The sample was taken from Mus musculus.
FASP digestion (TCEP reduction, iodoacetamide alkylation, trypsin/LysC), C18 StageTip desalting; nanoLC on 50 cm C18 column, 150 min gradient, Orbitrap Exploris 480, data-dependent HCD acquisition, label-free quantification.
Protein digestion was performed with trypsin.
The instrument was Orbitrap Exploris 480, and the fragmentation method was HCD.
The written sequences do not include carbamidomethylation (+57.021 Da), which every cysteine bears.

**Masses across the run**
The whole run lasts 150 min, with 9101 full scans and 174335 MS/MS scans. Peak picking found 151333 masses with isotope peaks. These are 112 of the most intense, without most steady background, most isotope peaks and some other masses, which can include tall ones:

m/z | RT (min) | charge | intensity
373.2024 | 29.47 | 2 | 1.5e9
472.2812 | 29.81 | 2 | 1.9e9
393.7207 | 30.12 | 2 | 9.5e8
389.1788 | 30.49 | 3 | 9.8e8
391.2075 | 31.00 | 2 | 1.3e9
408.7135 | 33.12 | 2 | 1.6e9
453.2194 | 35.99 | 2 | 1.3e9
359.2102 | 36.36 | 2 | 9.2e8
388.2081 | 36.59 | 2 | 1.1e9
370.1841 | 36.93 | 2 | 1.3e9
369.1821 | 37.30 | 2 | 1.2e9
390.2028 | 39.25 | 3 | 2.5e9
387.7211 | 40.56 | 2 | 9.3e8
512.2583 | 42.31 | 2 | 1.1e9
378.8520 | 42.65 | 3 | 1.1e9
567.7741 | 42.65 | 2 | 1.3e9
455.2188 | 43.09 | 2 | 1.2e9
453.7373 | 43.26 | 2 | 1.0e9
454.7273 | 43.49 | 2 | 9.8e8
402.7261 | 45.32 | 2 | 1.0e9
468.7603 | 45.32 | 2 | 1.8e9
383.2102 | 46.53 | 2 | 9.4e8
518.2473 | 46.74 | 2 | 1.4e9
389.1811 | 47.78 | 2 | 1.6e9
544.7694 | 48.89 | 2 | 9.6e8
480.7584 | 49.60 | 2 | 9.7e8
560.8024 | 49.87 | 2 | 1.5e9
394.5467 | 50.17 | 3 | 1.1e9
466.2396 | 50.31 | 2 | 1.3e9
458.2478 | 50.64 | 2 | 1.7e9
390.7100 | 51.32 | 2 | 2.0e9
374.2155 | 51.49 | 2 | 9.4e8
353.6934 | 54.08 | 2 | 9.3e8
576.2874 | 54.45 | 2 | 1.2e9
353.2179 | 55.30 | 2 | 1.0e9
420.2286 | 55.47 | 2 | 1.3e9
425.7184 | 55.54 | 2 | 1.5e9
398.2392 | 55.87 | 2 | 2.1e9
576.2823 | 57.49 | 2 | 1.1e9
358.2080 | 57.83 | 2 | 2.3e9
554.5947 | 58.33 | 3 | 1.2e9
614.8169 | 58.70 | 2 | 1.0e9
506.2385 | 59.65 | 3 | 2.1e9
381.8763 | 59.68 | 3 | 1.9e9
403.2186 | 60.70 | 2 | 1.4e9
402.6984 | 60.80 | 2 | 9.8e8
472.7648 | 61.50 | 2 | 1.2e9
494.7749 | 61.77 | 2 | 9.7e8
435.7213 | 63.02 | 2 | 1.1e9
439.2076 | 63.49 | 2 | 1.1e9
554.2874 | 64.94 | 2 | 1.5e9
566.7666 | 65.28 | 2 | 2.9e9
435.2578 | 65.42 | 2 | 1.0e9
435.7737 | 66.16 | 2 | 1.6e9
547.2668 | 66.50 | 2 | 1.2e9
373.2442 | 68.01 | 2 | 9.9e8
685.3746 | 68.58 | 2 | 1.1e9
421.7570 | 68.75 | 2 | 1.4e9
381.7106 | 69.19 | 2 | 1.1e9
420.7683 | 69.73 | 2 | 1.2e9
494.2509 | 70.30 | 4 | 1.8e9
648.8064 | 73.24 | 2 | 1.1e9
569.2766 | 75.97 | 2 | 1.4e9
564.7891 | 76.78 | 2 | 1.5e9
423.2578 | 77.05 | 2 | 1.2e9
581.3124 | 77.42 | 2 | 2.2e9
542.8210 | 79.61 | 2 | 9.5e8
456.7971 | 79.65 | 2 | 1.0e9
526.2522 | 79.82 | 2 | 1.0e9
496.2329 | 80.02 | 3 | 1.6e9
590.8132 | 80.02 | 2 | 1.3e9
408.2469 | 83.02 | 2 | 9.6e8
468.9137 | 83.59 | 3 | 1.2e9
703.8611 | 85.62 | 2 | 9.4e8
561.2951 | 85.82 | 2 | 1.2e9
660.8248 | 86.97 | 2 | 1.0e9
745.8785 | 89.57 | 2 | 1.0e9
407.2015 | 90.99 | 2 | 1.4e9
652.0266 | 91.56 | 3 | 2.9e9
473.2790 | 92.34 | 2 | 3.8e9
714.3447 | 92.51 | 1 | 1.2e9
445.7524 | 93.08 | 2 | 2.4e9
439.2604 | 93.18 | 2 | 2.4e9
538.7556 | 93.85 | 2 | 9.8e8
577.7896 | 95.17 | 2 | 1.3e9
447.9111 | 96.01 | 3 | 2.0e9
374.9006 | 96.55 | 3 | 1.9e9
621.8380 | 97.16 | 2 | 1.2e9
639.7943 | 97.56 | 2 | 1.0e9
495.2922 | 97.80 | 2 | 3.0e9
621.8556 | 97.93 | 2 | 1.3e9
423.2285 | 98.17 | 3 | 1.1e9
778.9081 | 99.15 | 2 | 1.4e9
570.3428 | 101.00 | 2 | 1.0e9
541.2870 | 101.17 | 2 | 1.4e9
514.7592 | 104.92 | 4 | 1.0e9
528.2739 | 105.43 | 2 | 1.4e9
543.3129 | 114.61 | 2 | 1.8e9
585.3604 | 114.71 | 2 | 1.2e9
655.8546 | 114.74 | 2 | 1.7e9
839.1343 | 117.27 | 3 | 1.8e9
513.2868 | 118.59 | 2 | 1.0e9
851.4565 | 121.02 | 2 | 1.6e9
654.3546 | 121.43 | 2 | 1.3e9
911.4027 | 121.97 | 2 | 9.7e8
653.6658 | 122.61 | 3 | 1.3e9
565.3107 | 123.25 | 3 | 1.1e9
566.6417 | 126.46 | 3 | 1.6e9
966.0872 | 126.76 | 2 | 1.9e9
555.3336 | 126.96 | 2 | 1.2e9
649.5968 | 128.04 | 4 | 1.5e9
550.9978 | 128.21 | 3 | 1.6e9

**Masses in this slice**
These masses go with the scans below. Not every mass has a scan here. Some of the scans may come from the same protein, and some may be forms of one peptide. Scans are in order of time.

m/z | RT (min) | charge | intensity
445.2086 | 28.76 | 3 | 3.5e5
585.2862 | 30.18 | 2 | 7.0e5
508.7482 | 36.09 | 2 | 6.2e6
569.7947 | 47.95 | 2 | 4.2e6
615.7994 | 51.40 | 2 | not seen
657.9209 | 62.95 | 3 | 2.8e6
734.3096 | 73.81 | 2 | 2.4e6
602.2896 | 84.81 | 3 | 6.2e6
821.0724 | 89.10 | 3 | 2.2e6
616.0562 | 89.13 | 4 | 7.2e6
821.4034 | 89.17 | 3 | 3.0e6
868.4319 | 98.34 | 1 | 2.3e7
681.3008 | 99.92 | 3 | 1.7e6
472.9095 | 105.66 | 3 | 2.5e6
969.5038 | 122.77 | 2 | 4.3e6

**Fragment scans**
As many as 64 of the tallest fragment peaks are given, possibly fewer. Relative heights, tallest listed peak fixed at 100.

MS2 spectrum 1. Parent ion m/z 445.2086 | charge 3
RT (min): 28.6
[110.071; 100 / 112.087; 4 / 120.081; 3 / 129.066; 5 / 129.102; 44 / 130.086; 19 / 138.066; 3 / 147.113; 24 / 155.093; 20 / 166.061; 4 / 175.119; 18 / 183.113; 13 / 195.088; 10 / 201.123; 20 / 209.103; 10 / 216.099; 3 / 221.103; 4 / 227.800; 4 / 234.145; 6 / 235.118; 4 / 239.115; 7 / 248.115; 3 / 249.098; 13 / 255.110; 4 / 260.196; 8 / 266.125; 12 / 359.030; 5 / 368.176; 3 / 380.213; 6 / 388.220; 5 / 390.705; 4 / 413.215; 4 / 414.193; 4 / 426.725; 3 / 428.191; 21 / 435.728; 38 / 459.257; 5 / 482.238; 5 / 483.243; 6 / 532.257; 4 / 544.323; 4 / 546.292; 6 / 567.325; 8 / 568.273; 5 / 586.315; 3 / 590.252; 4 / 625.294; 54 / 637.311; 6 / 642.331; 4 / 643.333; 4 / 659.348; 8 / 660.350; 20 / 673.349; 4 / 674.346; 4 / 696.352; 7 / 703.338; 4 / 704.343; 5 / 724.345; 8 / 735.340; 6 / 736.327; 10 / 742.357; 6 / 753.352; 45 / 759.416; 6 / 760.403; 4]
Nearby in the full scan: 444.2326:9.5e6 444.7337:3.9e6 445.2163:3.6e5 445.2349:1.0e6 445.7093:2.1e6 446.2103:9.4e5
Top candidate: AHTDEPHSPQSK (99%)
From: Zinc phosphodiesterase ELAC protein 2 (Elac2, Q80Y81)
Labelled peaks: immonium H = 110.071, y1-18 = 129.102, y1-17 = 130.086, y1 = 147.113, b2 = 209.103, y2 = 234.145, y7^2+ = 390.705, y4 = 459.257, y5 = 546.292

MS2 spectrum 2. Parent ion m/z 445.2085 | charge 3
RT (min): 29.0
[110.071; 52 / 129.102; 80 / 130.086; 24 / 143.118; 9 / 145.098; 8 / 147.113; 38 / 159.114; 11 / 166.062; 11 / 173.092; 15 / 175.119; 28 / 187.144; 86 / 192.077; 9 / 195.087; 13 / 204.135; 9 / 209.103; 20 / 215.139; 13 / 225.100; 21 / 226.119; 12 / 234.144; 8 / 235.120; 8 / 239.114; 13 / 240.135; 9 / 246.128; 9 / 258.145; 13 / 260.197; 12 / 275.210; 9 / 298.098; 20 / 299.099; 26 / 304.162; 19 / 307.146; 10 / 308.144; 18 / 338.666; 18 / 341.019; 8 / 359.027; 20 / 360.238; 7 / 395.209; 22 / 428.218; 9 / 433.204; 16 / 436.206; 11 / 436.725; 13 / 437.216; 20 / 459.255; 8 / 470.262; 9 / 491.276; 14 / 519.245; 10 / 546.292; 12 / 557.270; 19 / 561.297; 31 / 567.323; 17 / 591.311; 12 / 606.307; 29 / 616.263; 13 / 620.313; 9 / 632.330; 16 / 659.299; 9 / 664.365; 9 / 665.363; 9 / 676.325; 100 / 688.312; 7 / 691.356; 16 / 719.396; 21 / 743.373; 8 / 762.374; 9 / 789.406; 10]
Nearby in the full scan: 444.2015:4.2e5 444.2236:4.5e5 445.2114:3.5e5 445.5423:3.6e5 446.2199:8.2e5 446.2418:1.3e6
The same precursor as scan 1 and at about the same time. Recurring here: that scan's b2, y1, y2, y4 and y5.
Top candidate: AHTDEPHSPQSK (90%)
From: Zinc phosphodiesterase ELAC protein 2 (Elac2, Q80Y81)
Labelled peaks: immonium H = 110.071, y1-18 = 129.102, y1-17 = 130.086, y1 = 147.113, y3-17^2+ = 173.092, b2 = 209.103, y2 = 234.144, y4 = 459.255, y5 = 546.292

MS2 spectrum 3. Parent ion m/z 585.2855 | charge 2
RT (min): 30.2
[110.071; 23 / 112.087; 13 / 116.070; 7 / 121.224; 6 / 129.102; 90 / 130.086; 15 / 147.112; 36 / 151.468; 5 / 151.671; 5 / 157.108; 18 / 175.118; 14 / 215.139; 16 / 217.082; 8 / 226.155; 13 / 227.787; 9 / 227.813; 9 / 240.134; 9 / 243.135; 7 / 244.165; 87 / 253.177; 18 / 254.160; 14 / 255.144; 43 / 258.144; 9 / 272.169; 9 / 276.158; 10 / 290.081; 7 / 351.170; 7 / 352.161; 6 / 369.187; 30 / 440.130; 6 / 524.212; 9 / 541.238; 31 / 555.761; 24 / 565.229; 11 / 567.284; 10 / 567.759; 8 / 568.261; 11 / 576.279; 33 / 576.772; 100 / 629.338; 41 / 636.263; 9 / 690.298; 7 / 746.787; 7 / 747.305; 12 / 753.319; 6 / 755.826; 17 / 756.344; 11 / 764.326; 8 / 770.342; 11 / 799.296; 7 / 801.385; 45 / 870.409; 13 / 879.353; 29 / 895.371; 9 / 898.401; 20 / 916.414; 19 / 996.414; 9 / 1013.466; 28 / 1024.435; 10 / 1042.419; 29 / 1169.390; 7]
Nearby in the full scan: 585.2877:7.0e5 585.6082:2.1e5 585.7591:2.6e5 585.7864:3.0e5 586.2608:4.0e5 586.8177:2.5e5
Top candidate: RPDGDAASQPR (99%)
From: Protein-lysine 6-oxidase (Lox, P28301)
Labelled peaks: immonium R-17 = 112.087, y1-18 = 157.108, y1 = 175.118, b2 = 254.160, y2-17 = 255.144, y2 = 272.169, b3-17 = 352.161, b3 = 369.187, b5-17 = 524.212, b5 = 541.238, p-18^2+ = 576.279, p-17^2+ = 576.772, y6 = 629.338, b8-17 = 753.319, b8 = 770.342, y8 = 801.385, a9 = 870.409, b9 = 898.401, y9 = 916.414, y10 = 1013.466
Probable second peptide in the scan: KYDQACEEK (2+), giving y1 = 147.112, y2 = 276.158, y4 = 565.229, y5 = 636.263, y6 = 764.326, y7 = 879.353, y8 = 1042.419

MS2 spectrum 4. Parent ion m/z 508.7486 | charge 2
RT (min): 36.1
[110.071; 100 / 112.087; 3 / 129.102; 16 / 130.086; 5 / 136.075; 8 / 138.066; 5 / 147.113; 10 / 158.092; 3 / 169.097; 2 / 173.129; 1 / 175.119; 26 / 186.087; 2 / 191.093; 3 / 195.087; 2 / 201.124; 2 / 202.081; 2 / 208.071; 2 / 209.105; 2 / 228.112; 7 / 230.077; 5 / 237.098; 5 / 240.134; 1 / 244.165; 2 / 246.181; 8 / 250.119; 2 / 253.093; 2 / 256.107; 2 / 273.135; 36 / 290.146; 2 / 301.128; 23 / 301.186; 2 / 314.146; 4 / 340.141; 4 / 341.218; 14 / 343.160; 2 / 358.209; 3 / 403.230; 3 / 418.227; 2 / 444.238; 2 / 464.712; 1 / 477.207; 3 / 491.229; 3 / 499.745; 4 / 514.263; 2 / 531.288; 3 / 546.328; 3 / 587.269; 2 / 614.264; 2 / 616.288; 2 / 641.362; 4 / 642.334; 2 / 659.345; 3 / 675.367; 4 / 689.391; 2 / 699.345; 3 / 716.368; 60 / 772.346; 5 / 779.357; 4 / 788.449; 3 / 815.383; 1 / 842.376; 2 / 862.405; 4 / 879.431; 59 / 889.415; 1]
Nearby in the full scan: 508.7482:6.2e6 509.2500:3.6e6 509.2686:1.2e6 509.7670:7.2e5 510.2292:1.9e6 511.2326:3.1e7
Top candidate: HYGQQIDR (99%)
From: Zinc phosphodiesterase ELAC protein 2 (Elac2, Q80Y81)
Labelled peaks: immonium H = 110.071, immonium R-17 = 112.087, immonium Y = 136.075, y1-17 = 158.092, y1 = 175.119, internal-GQ = 186.087, a2 = 273.135, y2 = 290.146, b2 = 301.128, internal-GQQ = 314.146, b3-18 = 340.141, y3 = 403.230, internal-YGQQ = 477.207, p-18^2+ = 499.745, y4-17 = 514.263, y4 = 531.288, b5 = 614.264, y5 = 659.345, y6-17 = 699.345, y6 = 716.368, b7 = 842.376, y7-17 = 862.405, y7 = 879.431

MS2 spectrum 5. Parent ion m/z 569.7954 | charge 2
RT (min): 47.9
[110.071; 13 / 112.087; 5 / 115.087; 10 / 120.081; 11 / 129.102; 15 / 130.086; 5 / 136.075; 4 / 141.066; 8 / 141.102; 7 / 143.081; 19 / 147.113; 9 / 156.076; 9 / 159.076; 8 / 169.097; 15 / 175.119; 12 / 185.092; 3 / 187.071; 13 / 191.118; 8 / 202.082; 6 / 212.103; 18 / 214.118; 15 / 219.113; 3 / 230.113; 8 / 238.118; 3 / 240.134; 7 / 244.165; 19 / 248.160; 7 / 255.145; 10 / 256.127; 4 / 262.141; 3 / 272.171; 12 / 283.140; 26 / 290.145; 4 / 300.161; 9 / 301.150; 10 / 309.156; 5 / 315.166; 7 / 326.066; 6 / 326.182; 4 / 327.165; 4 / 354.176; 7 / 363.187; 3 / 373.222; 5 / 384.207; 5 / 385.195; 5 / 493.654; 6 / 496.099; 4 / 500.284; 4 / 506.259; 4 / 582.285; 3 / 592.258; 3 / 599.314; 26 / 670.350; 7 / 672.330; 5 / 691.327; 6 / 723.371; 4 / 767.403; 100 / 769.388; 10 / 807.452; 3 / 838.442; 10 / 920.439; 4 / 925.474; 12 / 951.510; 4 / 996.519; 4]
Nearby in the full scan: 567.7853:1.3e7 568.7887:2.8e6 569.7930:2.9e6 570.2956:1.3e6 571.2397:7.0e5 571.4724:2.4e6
Top candidate: AAASAPAPETPR (99%)
From: Scavenger receptor class F member 2 (Scarf2, P59222)
Labelled peaks: immonium R-17 = 112.087, a2 = 115.087, internal-AS-18 = 141.066, internal-AP-28 = 141.102, b2 = 143.081, internal-AS = 159.076, internal-AP = 169.097, y1 = 175.119, internal-AAS-18 = 212.103, b3 = 214.118, internal-AAS = 230.113, internal-SAP-18 = 238.118, internal-APA = 240.134, y2-17 = 255.145, internal-SAP = 256.127, y2 = 272.171, b4-18 = 283.140, b4 = 301.150, y6-17^2+ = 327.165, b5-18 = 354.176, y3 = 373.222, y7^2+ = 384.207, y5-17 = 582.285, y5 = 599.314, y6 = 670.350, y7 = 767.403, y8 = 838.442, y9 = 925.474, y10 = 996.519

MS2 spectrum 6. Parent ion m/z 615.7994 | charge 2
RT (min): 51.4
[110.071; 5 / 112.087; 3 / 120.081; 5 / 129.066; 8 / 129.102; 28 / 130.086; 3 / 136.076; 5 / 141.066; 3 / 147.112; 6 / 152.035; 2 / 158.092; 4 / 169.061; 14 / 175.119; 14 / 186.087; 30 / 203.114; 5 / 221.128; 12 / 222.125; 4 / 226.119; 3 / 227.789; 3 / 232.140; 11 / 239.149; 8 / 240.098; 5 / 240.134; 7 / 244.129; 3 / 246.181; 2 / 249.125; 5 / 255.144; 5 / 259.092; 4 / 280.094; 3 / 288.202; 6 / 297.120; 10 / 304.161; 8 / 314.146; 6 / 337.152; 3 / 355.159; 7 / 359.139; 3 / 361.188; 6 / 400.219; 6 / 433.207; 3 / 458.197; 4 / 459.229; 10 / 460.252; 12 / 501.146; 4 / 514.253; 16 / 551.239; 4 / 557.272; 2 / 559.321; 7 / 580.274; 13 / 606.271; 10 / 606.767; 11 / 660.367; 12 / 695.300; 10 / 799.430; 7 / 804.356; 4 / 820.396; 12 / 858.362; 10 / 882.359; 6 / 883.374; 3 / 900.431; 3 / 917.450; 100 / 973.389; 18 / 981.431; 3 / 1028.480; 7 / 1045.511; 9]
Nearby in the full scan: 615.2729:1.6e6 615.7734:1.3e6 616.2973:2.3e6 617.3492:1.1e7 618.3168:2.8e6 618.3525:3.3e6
Top candidate: GQQPCTVVEGR (99%)
From: Scavenger receptor class F member 2 (Scarf2, P59222)
Labelled peaks: immonium R-17 = 112.087, a2 = 158.092, b2-17 = 169.061, y1 = 175.119, b2 = 186.087, internal-QP = 226.119, y2 = 232.140, b3-17 = 297.120, b3 = 314.146, internal-PCT = 359.139, y8^2+ = 459.229, y4 = 460.252, y9-18^2+ = 514.253, internal-PCTVV = 557.272, y5 = 559.321, y6 = 660.367, y7 = 820.396, y8-17 = 900.431, y8 = 917.450, y9-17 = 1028.480, y9 = 1045.511

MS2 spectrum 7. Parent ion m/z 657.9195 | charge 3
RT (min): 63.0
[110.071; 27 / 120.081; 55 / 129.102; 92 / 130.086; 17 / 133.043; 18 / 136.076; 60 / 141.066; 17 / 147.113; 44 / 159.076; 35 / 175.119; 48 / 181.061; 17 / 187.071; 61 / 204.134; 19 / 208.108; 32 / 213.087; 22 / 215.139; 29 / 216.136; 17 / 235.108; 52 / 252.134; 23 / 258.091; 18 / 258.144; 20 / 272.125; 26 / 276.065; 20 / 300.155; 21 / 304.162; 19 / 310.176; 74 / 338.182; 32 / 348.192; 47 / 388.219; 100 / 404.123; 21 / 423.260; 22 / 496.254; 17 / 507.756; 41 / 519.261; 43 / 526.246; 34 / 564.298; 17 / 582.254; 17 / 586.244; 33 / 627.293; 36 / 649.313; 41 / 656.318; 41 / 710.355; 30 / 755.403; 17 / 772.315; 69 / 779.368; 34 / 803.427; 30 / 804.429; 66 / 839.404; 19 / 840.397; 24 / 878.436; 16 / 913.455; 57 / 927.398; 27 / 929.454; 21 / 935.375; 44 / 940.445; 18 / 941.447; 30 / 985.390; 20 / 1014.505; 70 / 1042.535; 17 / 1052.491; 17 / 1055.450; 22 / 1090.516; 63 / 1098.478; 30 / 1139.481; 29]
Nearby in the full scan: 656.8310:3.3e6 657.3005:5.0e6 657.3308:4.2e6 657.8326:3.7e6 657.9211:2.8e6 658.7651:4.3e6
Top candidate: CDQPCATGFYGEGCGHR (90%)
From: Scavenger receptor class F member 2 (Scarf2, P59222)
Labelled peaks: immonium H = 110.071, immonium F = 120.081, a1 = 133.043, immonium Y = 136.076, y1 = 175.119, b2 = 276.065, b3 = 404.123, y7 = 772.315, y8 = 935.375

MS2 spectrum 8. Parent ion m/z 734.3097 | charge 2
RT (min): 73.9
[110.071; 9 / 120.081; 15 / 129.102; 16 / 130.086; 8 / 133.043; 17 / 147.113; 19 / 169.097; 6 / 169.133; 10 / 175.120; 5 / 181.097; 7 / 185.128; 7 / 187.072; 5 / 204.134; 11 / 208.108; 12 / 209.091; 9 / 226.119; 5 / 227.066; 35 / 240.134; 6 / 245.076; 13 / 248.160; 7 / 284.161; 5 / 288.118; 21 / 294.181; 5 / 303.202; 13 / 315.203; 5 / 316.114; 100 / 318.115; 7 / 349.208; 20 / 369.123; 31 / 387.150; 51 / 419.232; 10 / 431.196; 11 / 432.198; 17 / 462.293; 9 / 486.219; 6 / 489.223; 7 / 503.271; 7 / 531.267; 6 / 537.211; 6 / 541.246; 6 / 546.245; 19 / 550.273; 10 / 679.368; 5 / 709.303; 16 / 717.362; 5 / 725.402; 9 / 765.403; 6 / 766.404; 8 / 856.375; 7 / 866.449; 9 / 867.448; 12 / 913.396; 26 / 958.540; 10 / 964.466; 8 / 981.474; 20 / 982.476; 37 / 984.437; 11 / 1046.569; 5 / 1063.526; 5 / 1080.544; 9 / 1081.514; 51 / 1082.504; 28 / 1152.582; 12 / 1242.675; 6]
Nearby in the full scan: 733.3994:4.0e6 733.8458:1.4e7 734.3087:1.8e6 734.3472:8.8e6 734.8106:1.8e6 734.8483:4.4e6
Top candidate: EPCPAGFYGPGCR (99%)
From: Scavenger receptor class F member 2 (Scarf2, P59222)
Labelled peaks: immonium F = 120.081, immonium C(cam) = 133.043, y1 = 175.120, b2-18 = 209.091, b3-18 = 369.123, y4 = 489.223, b5-18 = 537.211, y10^2+ = 541.246, y5 = 546.245, y6 = 709.303, y7 = 856.375, y8 = 913.396, y9 = 984.437

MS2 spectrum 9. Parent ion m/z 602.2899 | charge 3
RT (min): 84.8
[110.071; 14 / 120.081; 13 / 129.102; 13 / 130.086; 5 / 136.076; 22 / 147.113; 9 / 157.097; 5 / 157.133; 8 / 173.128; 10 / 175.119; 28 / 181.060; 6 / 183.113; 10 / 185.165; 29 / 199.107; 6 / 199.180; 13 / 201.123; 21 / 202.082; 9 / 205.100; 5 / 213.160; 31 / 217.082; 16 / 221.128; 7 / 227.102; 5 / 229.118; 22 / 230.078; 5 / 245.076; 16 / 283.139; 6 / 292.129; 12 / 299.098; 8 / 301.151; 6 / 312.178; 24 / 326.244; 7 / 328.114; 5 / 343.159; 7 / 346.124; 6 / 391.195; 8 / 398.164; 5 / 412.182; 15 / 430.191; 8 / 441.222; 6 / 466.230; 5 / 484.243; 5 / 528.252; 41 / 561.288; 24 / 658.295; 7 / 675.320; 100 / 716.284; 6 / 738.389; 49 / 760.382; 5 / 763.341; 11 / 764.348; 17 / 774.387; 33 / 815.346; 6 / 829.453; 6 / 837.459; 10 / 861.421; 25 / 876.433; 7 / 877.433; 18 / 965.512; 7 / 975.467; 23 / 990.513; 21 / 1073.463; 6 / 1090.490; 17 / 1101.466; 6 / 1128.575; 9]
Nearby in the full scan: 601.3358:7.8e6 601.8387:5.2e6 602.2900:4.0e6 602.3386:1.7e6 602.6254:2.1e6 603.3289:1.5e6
Top candidate: DETMTVYQVPIHSER (99%)
From: Zinc phosphodiesterase ELAC protein 2 (Elac2, Q80Y81)
Labelled peaks: immonium H = 110.071, immonium Y = 136.076, y1 = 175.119, a2 = 217.082, b2 = 245.076, b3-18 = 328.114, b3 = 346.124, y3 = 391.195, y4 = 528.252, y6 = 738.389, y7 = 837.459, y8 = 965.512, y9 = 1128.575

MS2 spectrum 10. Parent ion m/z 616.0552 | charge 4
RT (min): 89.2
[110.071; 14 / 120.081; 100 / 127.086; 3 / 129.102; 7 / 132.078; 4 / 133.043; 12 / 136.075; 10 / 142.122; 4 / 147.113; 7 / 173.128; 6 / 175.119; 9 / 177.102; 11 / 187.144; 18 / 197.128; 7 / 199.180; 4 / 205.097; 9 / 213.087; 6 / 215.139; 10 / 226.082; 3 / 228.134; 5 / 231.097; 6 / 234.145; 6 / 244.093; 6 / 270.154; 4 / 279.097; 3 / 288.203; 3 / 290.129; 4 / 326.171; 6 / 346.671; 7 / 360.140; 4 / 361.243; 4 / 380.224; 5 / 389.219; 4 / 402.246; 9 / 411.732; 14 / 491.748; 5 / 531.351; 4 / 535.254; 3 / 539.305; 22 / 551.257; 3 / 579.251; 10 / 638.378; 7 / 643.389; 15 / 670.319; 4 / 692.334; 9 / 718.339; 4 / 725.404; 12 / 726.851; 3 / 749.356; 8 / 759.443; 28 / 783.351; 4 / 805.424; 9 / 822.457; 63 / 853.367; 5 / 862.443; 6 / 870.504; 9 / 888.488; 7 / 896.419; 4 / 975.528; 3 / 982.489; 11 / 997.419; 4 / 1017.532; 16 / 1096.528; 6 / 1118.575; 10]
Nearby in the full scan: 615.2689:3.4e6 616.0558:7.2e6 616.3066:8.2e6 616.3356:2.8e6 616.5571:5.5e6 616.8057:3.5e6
Top candidate: FGPDTQHLILNENCPSVHNLR (99%)
From: Zinc phosphodiesterase ELAC protein 2 (Elac2, Q80Y81)
Labelled peaks: immonium H = 110.071, immonium F = 120.081, immonium C(cam) = 133.043, y1 = 175.119, a2 = 177.102, b2 = 205.097, internal-PD = 213.087, internal-NE-18 = 226.082, internal-LN = 228.134, internal-NE = 244.093, y4^2+ = 270.154, y2 = 288.203, y3 = 402.246, y7^2+ = 411.732, y8^2+ = 491.748, y4 = 539.305, internal-PDTQH = 579.251, y5 = 638.378, y11^2+ = 670.319, internal-PDTQHL = 692.334, y12-17^2+ = 718.339, y6 = 725.404, y12^2+ = 726.851, y7-17 = 805.424, y7 = 822.457, b8 = 896.419, y8 = 982.489, y9 = 1096.528
Probable second peptide in the scan: ITEEPMGITLK (2+), giving y1 = 147.113, b2 = 215.139, y3 = 361.243, y5 = 531.351, y7 = 759.443, y8 = 888.488, y9 = 1017.532, y10 = 1118.575

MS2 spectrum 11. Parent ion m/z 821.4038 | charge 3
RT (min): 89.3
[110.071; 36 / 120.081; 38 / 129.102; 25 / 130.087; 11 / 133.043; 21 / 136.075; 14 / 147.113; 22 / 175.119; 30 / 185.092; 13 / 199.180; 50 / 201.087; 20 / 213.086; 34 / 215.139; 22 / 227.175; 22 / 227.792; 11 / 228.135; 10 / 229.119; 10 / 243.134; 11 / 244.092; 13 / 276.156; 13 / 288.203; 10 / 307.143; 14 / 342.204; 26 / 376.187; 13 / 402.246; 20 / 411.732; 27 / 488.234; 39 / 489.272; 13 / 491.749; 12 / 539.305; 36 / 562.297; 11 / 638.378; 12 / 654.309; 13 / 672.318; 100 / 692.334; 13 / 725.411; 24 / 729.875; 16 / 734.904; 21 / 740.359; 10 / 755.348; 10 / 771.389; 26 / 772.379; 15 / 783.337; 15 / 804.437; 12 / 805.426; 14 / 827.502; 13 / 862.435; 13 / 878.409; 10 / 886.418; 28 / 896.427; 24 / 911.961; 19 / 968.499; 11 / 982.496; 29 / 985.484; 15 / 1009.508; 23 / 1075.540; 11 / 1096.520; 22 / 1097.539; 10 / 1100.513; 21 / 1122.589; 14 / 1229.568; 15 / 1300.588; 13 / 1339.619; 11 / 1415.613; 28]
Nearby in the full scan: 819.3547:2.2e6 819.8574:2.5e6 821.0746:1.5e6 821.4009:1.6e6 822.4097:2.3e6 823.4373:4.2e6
Top candidate: FGPDTQHLILNENCPSVHNLR as its M+1 isotope (99%)
From: Zinc phosphodiesterase ELAC protein 2 (Elac2, Q80Y81)
Labelled peaks: immonium H = 110.071, immonium F = 120.081, immonium C(cam) = 133.043, y1 = 175.119, y2 = 288.203, y3 = 402.246, y7^2+ = 411.732, y8^2+ = 491.749, y4 = 539.305, y5 = 638.378, internal-PDTQHL = 692.334, y6 = 725.411, b13^2+ = 740.359, a7 = 755.348, b7 = 783.337, y7-18 = 804.437, y7-17 = 805.426, b8-18 = 878.409, b8 = 896.427, y8 = 982.496, b9 = 1009.508, y9 = 1096.520, b10 = 1122.589, y11 = 1339.619

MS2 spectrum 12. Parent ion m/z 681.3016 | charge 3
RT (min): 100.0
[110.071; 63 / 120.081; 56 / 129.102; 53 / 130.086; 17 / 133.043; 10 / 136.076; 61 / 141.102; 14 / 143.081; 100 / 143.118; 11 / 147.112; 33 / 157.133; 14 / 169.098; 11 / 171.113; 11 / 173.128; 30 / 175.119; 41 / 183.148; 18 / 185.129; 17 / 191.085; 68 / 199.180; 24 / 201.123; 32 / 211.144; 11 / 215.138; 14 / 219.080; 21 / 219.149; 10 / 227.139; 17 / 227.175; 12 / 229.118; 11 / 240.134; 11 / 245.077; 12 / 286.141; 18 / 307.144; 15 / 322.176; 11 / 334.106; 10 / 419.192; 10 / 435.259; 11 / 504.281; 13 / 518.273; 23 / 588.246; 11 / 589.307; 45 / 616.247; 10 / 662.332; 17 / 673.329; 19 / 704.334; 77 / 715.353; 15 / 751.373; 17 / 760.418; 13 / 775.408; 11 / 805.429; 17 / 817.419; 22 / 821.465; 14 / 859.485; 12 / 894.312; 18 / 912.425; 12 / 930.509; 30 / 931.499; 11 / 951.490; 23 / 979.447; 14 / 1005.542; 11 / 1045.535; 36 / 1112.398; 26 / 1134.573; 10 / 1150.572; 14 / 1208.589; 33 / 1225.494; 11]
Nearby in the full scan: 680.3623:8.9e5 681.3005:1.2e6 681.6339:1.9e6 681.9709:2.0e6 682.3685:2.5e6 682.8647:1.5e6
Top candidate: SMDEFSHYDLLDANTQR (99%)
From: Protein-lysine 6-oxidase (Lox, P28301)
Labelled peaks: immonium H = 110.071, immonium F = 120.081, immonium Y = 136.076, y1 = 175.119, a2 = 191.085, internal-LL-28 = 199.180, internal-DL-28 = 201.123, b2 = 219.080, internal-LL = 227.175, internal-DL = 229.118, internal-DE = 245.077, b3 = 334.106, y4 = 518.273, y5 = 589.307, y11^2+ = 673.329, y6 = 704.334, y7 = 817.419, y15^2+ = 912.425, y8 = 930.509, y9 = 1045.535, b9 = 1112.398, y10 = 1208.589, b10 = 1225.494

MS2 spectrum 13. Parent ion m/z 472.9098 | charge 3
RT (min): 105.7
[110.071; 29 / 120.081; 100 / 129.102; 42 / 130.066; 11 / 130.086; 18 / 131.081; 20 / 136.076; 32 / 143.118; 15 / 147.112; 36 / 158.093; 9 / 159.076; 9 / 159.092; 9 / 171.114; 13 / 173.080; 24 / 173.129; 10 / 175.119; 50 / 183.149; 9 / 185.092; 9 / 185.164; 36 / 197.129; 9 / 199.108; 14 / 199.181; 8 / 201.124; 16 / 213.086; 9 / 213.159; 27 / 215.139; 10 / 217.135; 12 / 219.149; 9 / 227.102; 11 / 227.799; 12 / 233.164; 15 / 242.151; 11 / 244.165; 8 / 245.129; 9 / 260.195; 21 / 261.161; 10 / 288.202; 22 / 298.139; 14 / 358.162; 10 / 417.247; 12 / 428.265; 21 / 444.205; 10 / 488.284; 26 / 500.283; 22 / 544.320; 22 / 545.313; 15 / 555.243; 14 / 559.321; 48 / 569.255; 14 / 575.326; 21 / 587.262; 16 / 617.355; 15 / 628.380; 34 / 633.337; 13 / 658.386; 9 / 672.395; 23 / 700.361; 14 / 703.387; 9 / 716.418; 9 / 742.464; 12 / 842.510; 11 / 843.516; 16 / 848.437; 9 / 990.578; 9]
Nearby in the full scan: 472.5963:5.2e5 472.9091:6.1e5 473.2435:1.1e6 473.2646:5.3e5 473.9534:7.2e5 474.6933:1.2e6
Top candidate: SAPEAASMLAAELR (99%)
From: Scavenger receptor class F member 2 (Scarf2, P59222)
Labelled peaks: a2 = 131.081, y1-17 = 158.093, b2 = 159.076, y1 = 175.119, y2 = 288.202, y3 = 417.247, y4 = 488.284, y5 = 559.321, y6 = 672.395

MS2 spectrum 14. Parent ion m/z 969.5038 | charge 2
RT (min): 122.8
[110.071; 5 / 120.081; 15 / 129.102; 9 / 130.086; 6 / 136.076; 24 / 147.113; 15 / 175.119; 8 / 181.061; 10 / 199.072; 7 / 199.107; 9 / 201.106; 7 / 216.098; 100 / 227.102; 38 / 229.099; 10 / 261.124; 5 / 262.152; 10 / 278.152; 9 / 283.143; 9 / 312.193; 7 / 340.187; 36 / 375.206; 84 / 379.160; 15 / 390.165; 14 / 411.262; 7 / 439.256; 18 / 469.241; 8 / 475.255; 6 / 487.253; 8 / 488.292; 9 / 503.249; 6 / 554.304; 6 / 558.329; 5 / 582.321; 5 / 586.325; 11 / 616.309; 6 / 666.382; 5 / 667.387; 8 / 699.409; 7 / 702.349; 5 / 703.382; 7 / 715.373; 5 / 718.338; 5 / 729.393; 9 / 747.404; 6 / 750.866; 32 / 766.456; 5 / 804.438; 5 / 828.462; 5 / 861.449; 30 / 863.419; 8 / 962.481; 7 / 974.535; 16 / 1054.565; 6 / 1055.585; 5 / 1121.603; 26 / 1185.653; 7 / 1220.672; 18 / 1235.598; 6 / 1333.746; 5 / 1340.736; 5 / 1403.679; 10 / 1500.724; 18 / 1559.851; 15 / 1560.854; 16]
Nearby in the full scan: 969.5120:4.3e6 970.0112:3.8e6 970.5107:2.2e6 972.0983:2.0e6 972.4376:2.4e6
Top candidate: SQYPEIVFLGTGSAIPMK (99%)
From: Zinc phosphodiesterase ELAC protein 2 (Elac2, Q80Y81)
Labelled peaks: immonium F = 120.081, y1-18 = 129.102, y1-17 = 130.086, immonium Y = 136.076, y1 = 147.113, b2-17 = 199.072, internal-PE-28 = 199.107, internal-PM-28 = 201.106, b2 = 216.098, internal-PE = 227.102, internal-PM = 229.099, y2-17 = 261.124, y2 = 278.152, internal-PEI = 340.187, y3 = 375.206, b3 = 379.160, internal-YPE = 390.165, internal-PEIV = 439.256, y4 = 488.292, internal-YPEI = 503.249, internal-PEIVF = 586.325, y13^2+ = 667.387, internal-PEIVFL = 699.409, y7 = 703.382, b6 = 718.338, y9 = 861.449, y10 = 974.535, y11 = 1121.603, y12 = 1220.672, y13 = 1333.746, y15 = 1559.851, y15 isotope = 1560.854

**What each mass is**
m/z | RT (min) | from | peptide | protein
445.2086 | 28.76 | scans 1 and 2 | AHTDEPHSPQSK | Elac2
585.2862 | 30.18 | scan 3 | RPDGDAASQPR | Lox
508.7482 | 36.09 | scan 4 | HYGQQIDR | Elac2
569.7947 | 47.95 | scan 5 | AAASAPAPETPR | Scarf2
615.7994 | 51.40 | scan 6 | GQQPCTVVEGR | Scarf2
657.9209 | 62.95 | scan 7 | CDQPCATGFYGEGCGHR | Scarf2
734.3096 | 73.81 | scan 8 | EPCPAGFYGPGCR | Scarf2
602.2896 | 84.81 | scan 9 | DETMTVYQVPIHSER | Elac2
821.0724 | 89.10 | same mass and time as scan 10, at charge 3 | FGPDTQHLILNENCPSVHNLR | Elac2
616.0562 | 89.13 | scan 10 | FGPDTQHLILNENCPSVHNLR | Elac2
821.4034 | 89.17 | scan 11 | FGPDTQHLILNENCPSVHNLR as its M+1 isotope | Elac2
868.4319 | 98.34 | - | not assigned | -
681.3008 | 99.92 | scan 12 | SMDEFSHYDLLDANTQR | Lox
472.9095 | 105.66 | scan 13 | SAPEAASMLAAELR | Scarf2
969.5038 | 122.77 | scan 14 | SQYPEIVFLGTGSAIPMK | Elac2

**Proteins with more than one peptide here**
- Scans 1, 2, 4, 9, 10, 11 and 14: 5 peptides of Zinc phosphodiesterase ELAC protein 2 (Elac2, Q80Y81). These scans cover residues 167-181, 357-377, 474-491, 523-530 and 808-819 of its 831 residues.
- Scans 3 and 12: 2 peptides of Protein-lysine 6-oxidase (Lox, P28301). These scans cover residues 72-82 and 291-307 of its 411 residues.
- Scans 5, 6, 7, 8 and 13: 5 peptides of Scavenger receptor class F member 2 (Scarf2, P59222). These scans cover residues 263-275, 283-293, 306-322, 737-750 and 792-803 of its 833 residues.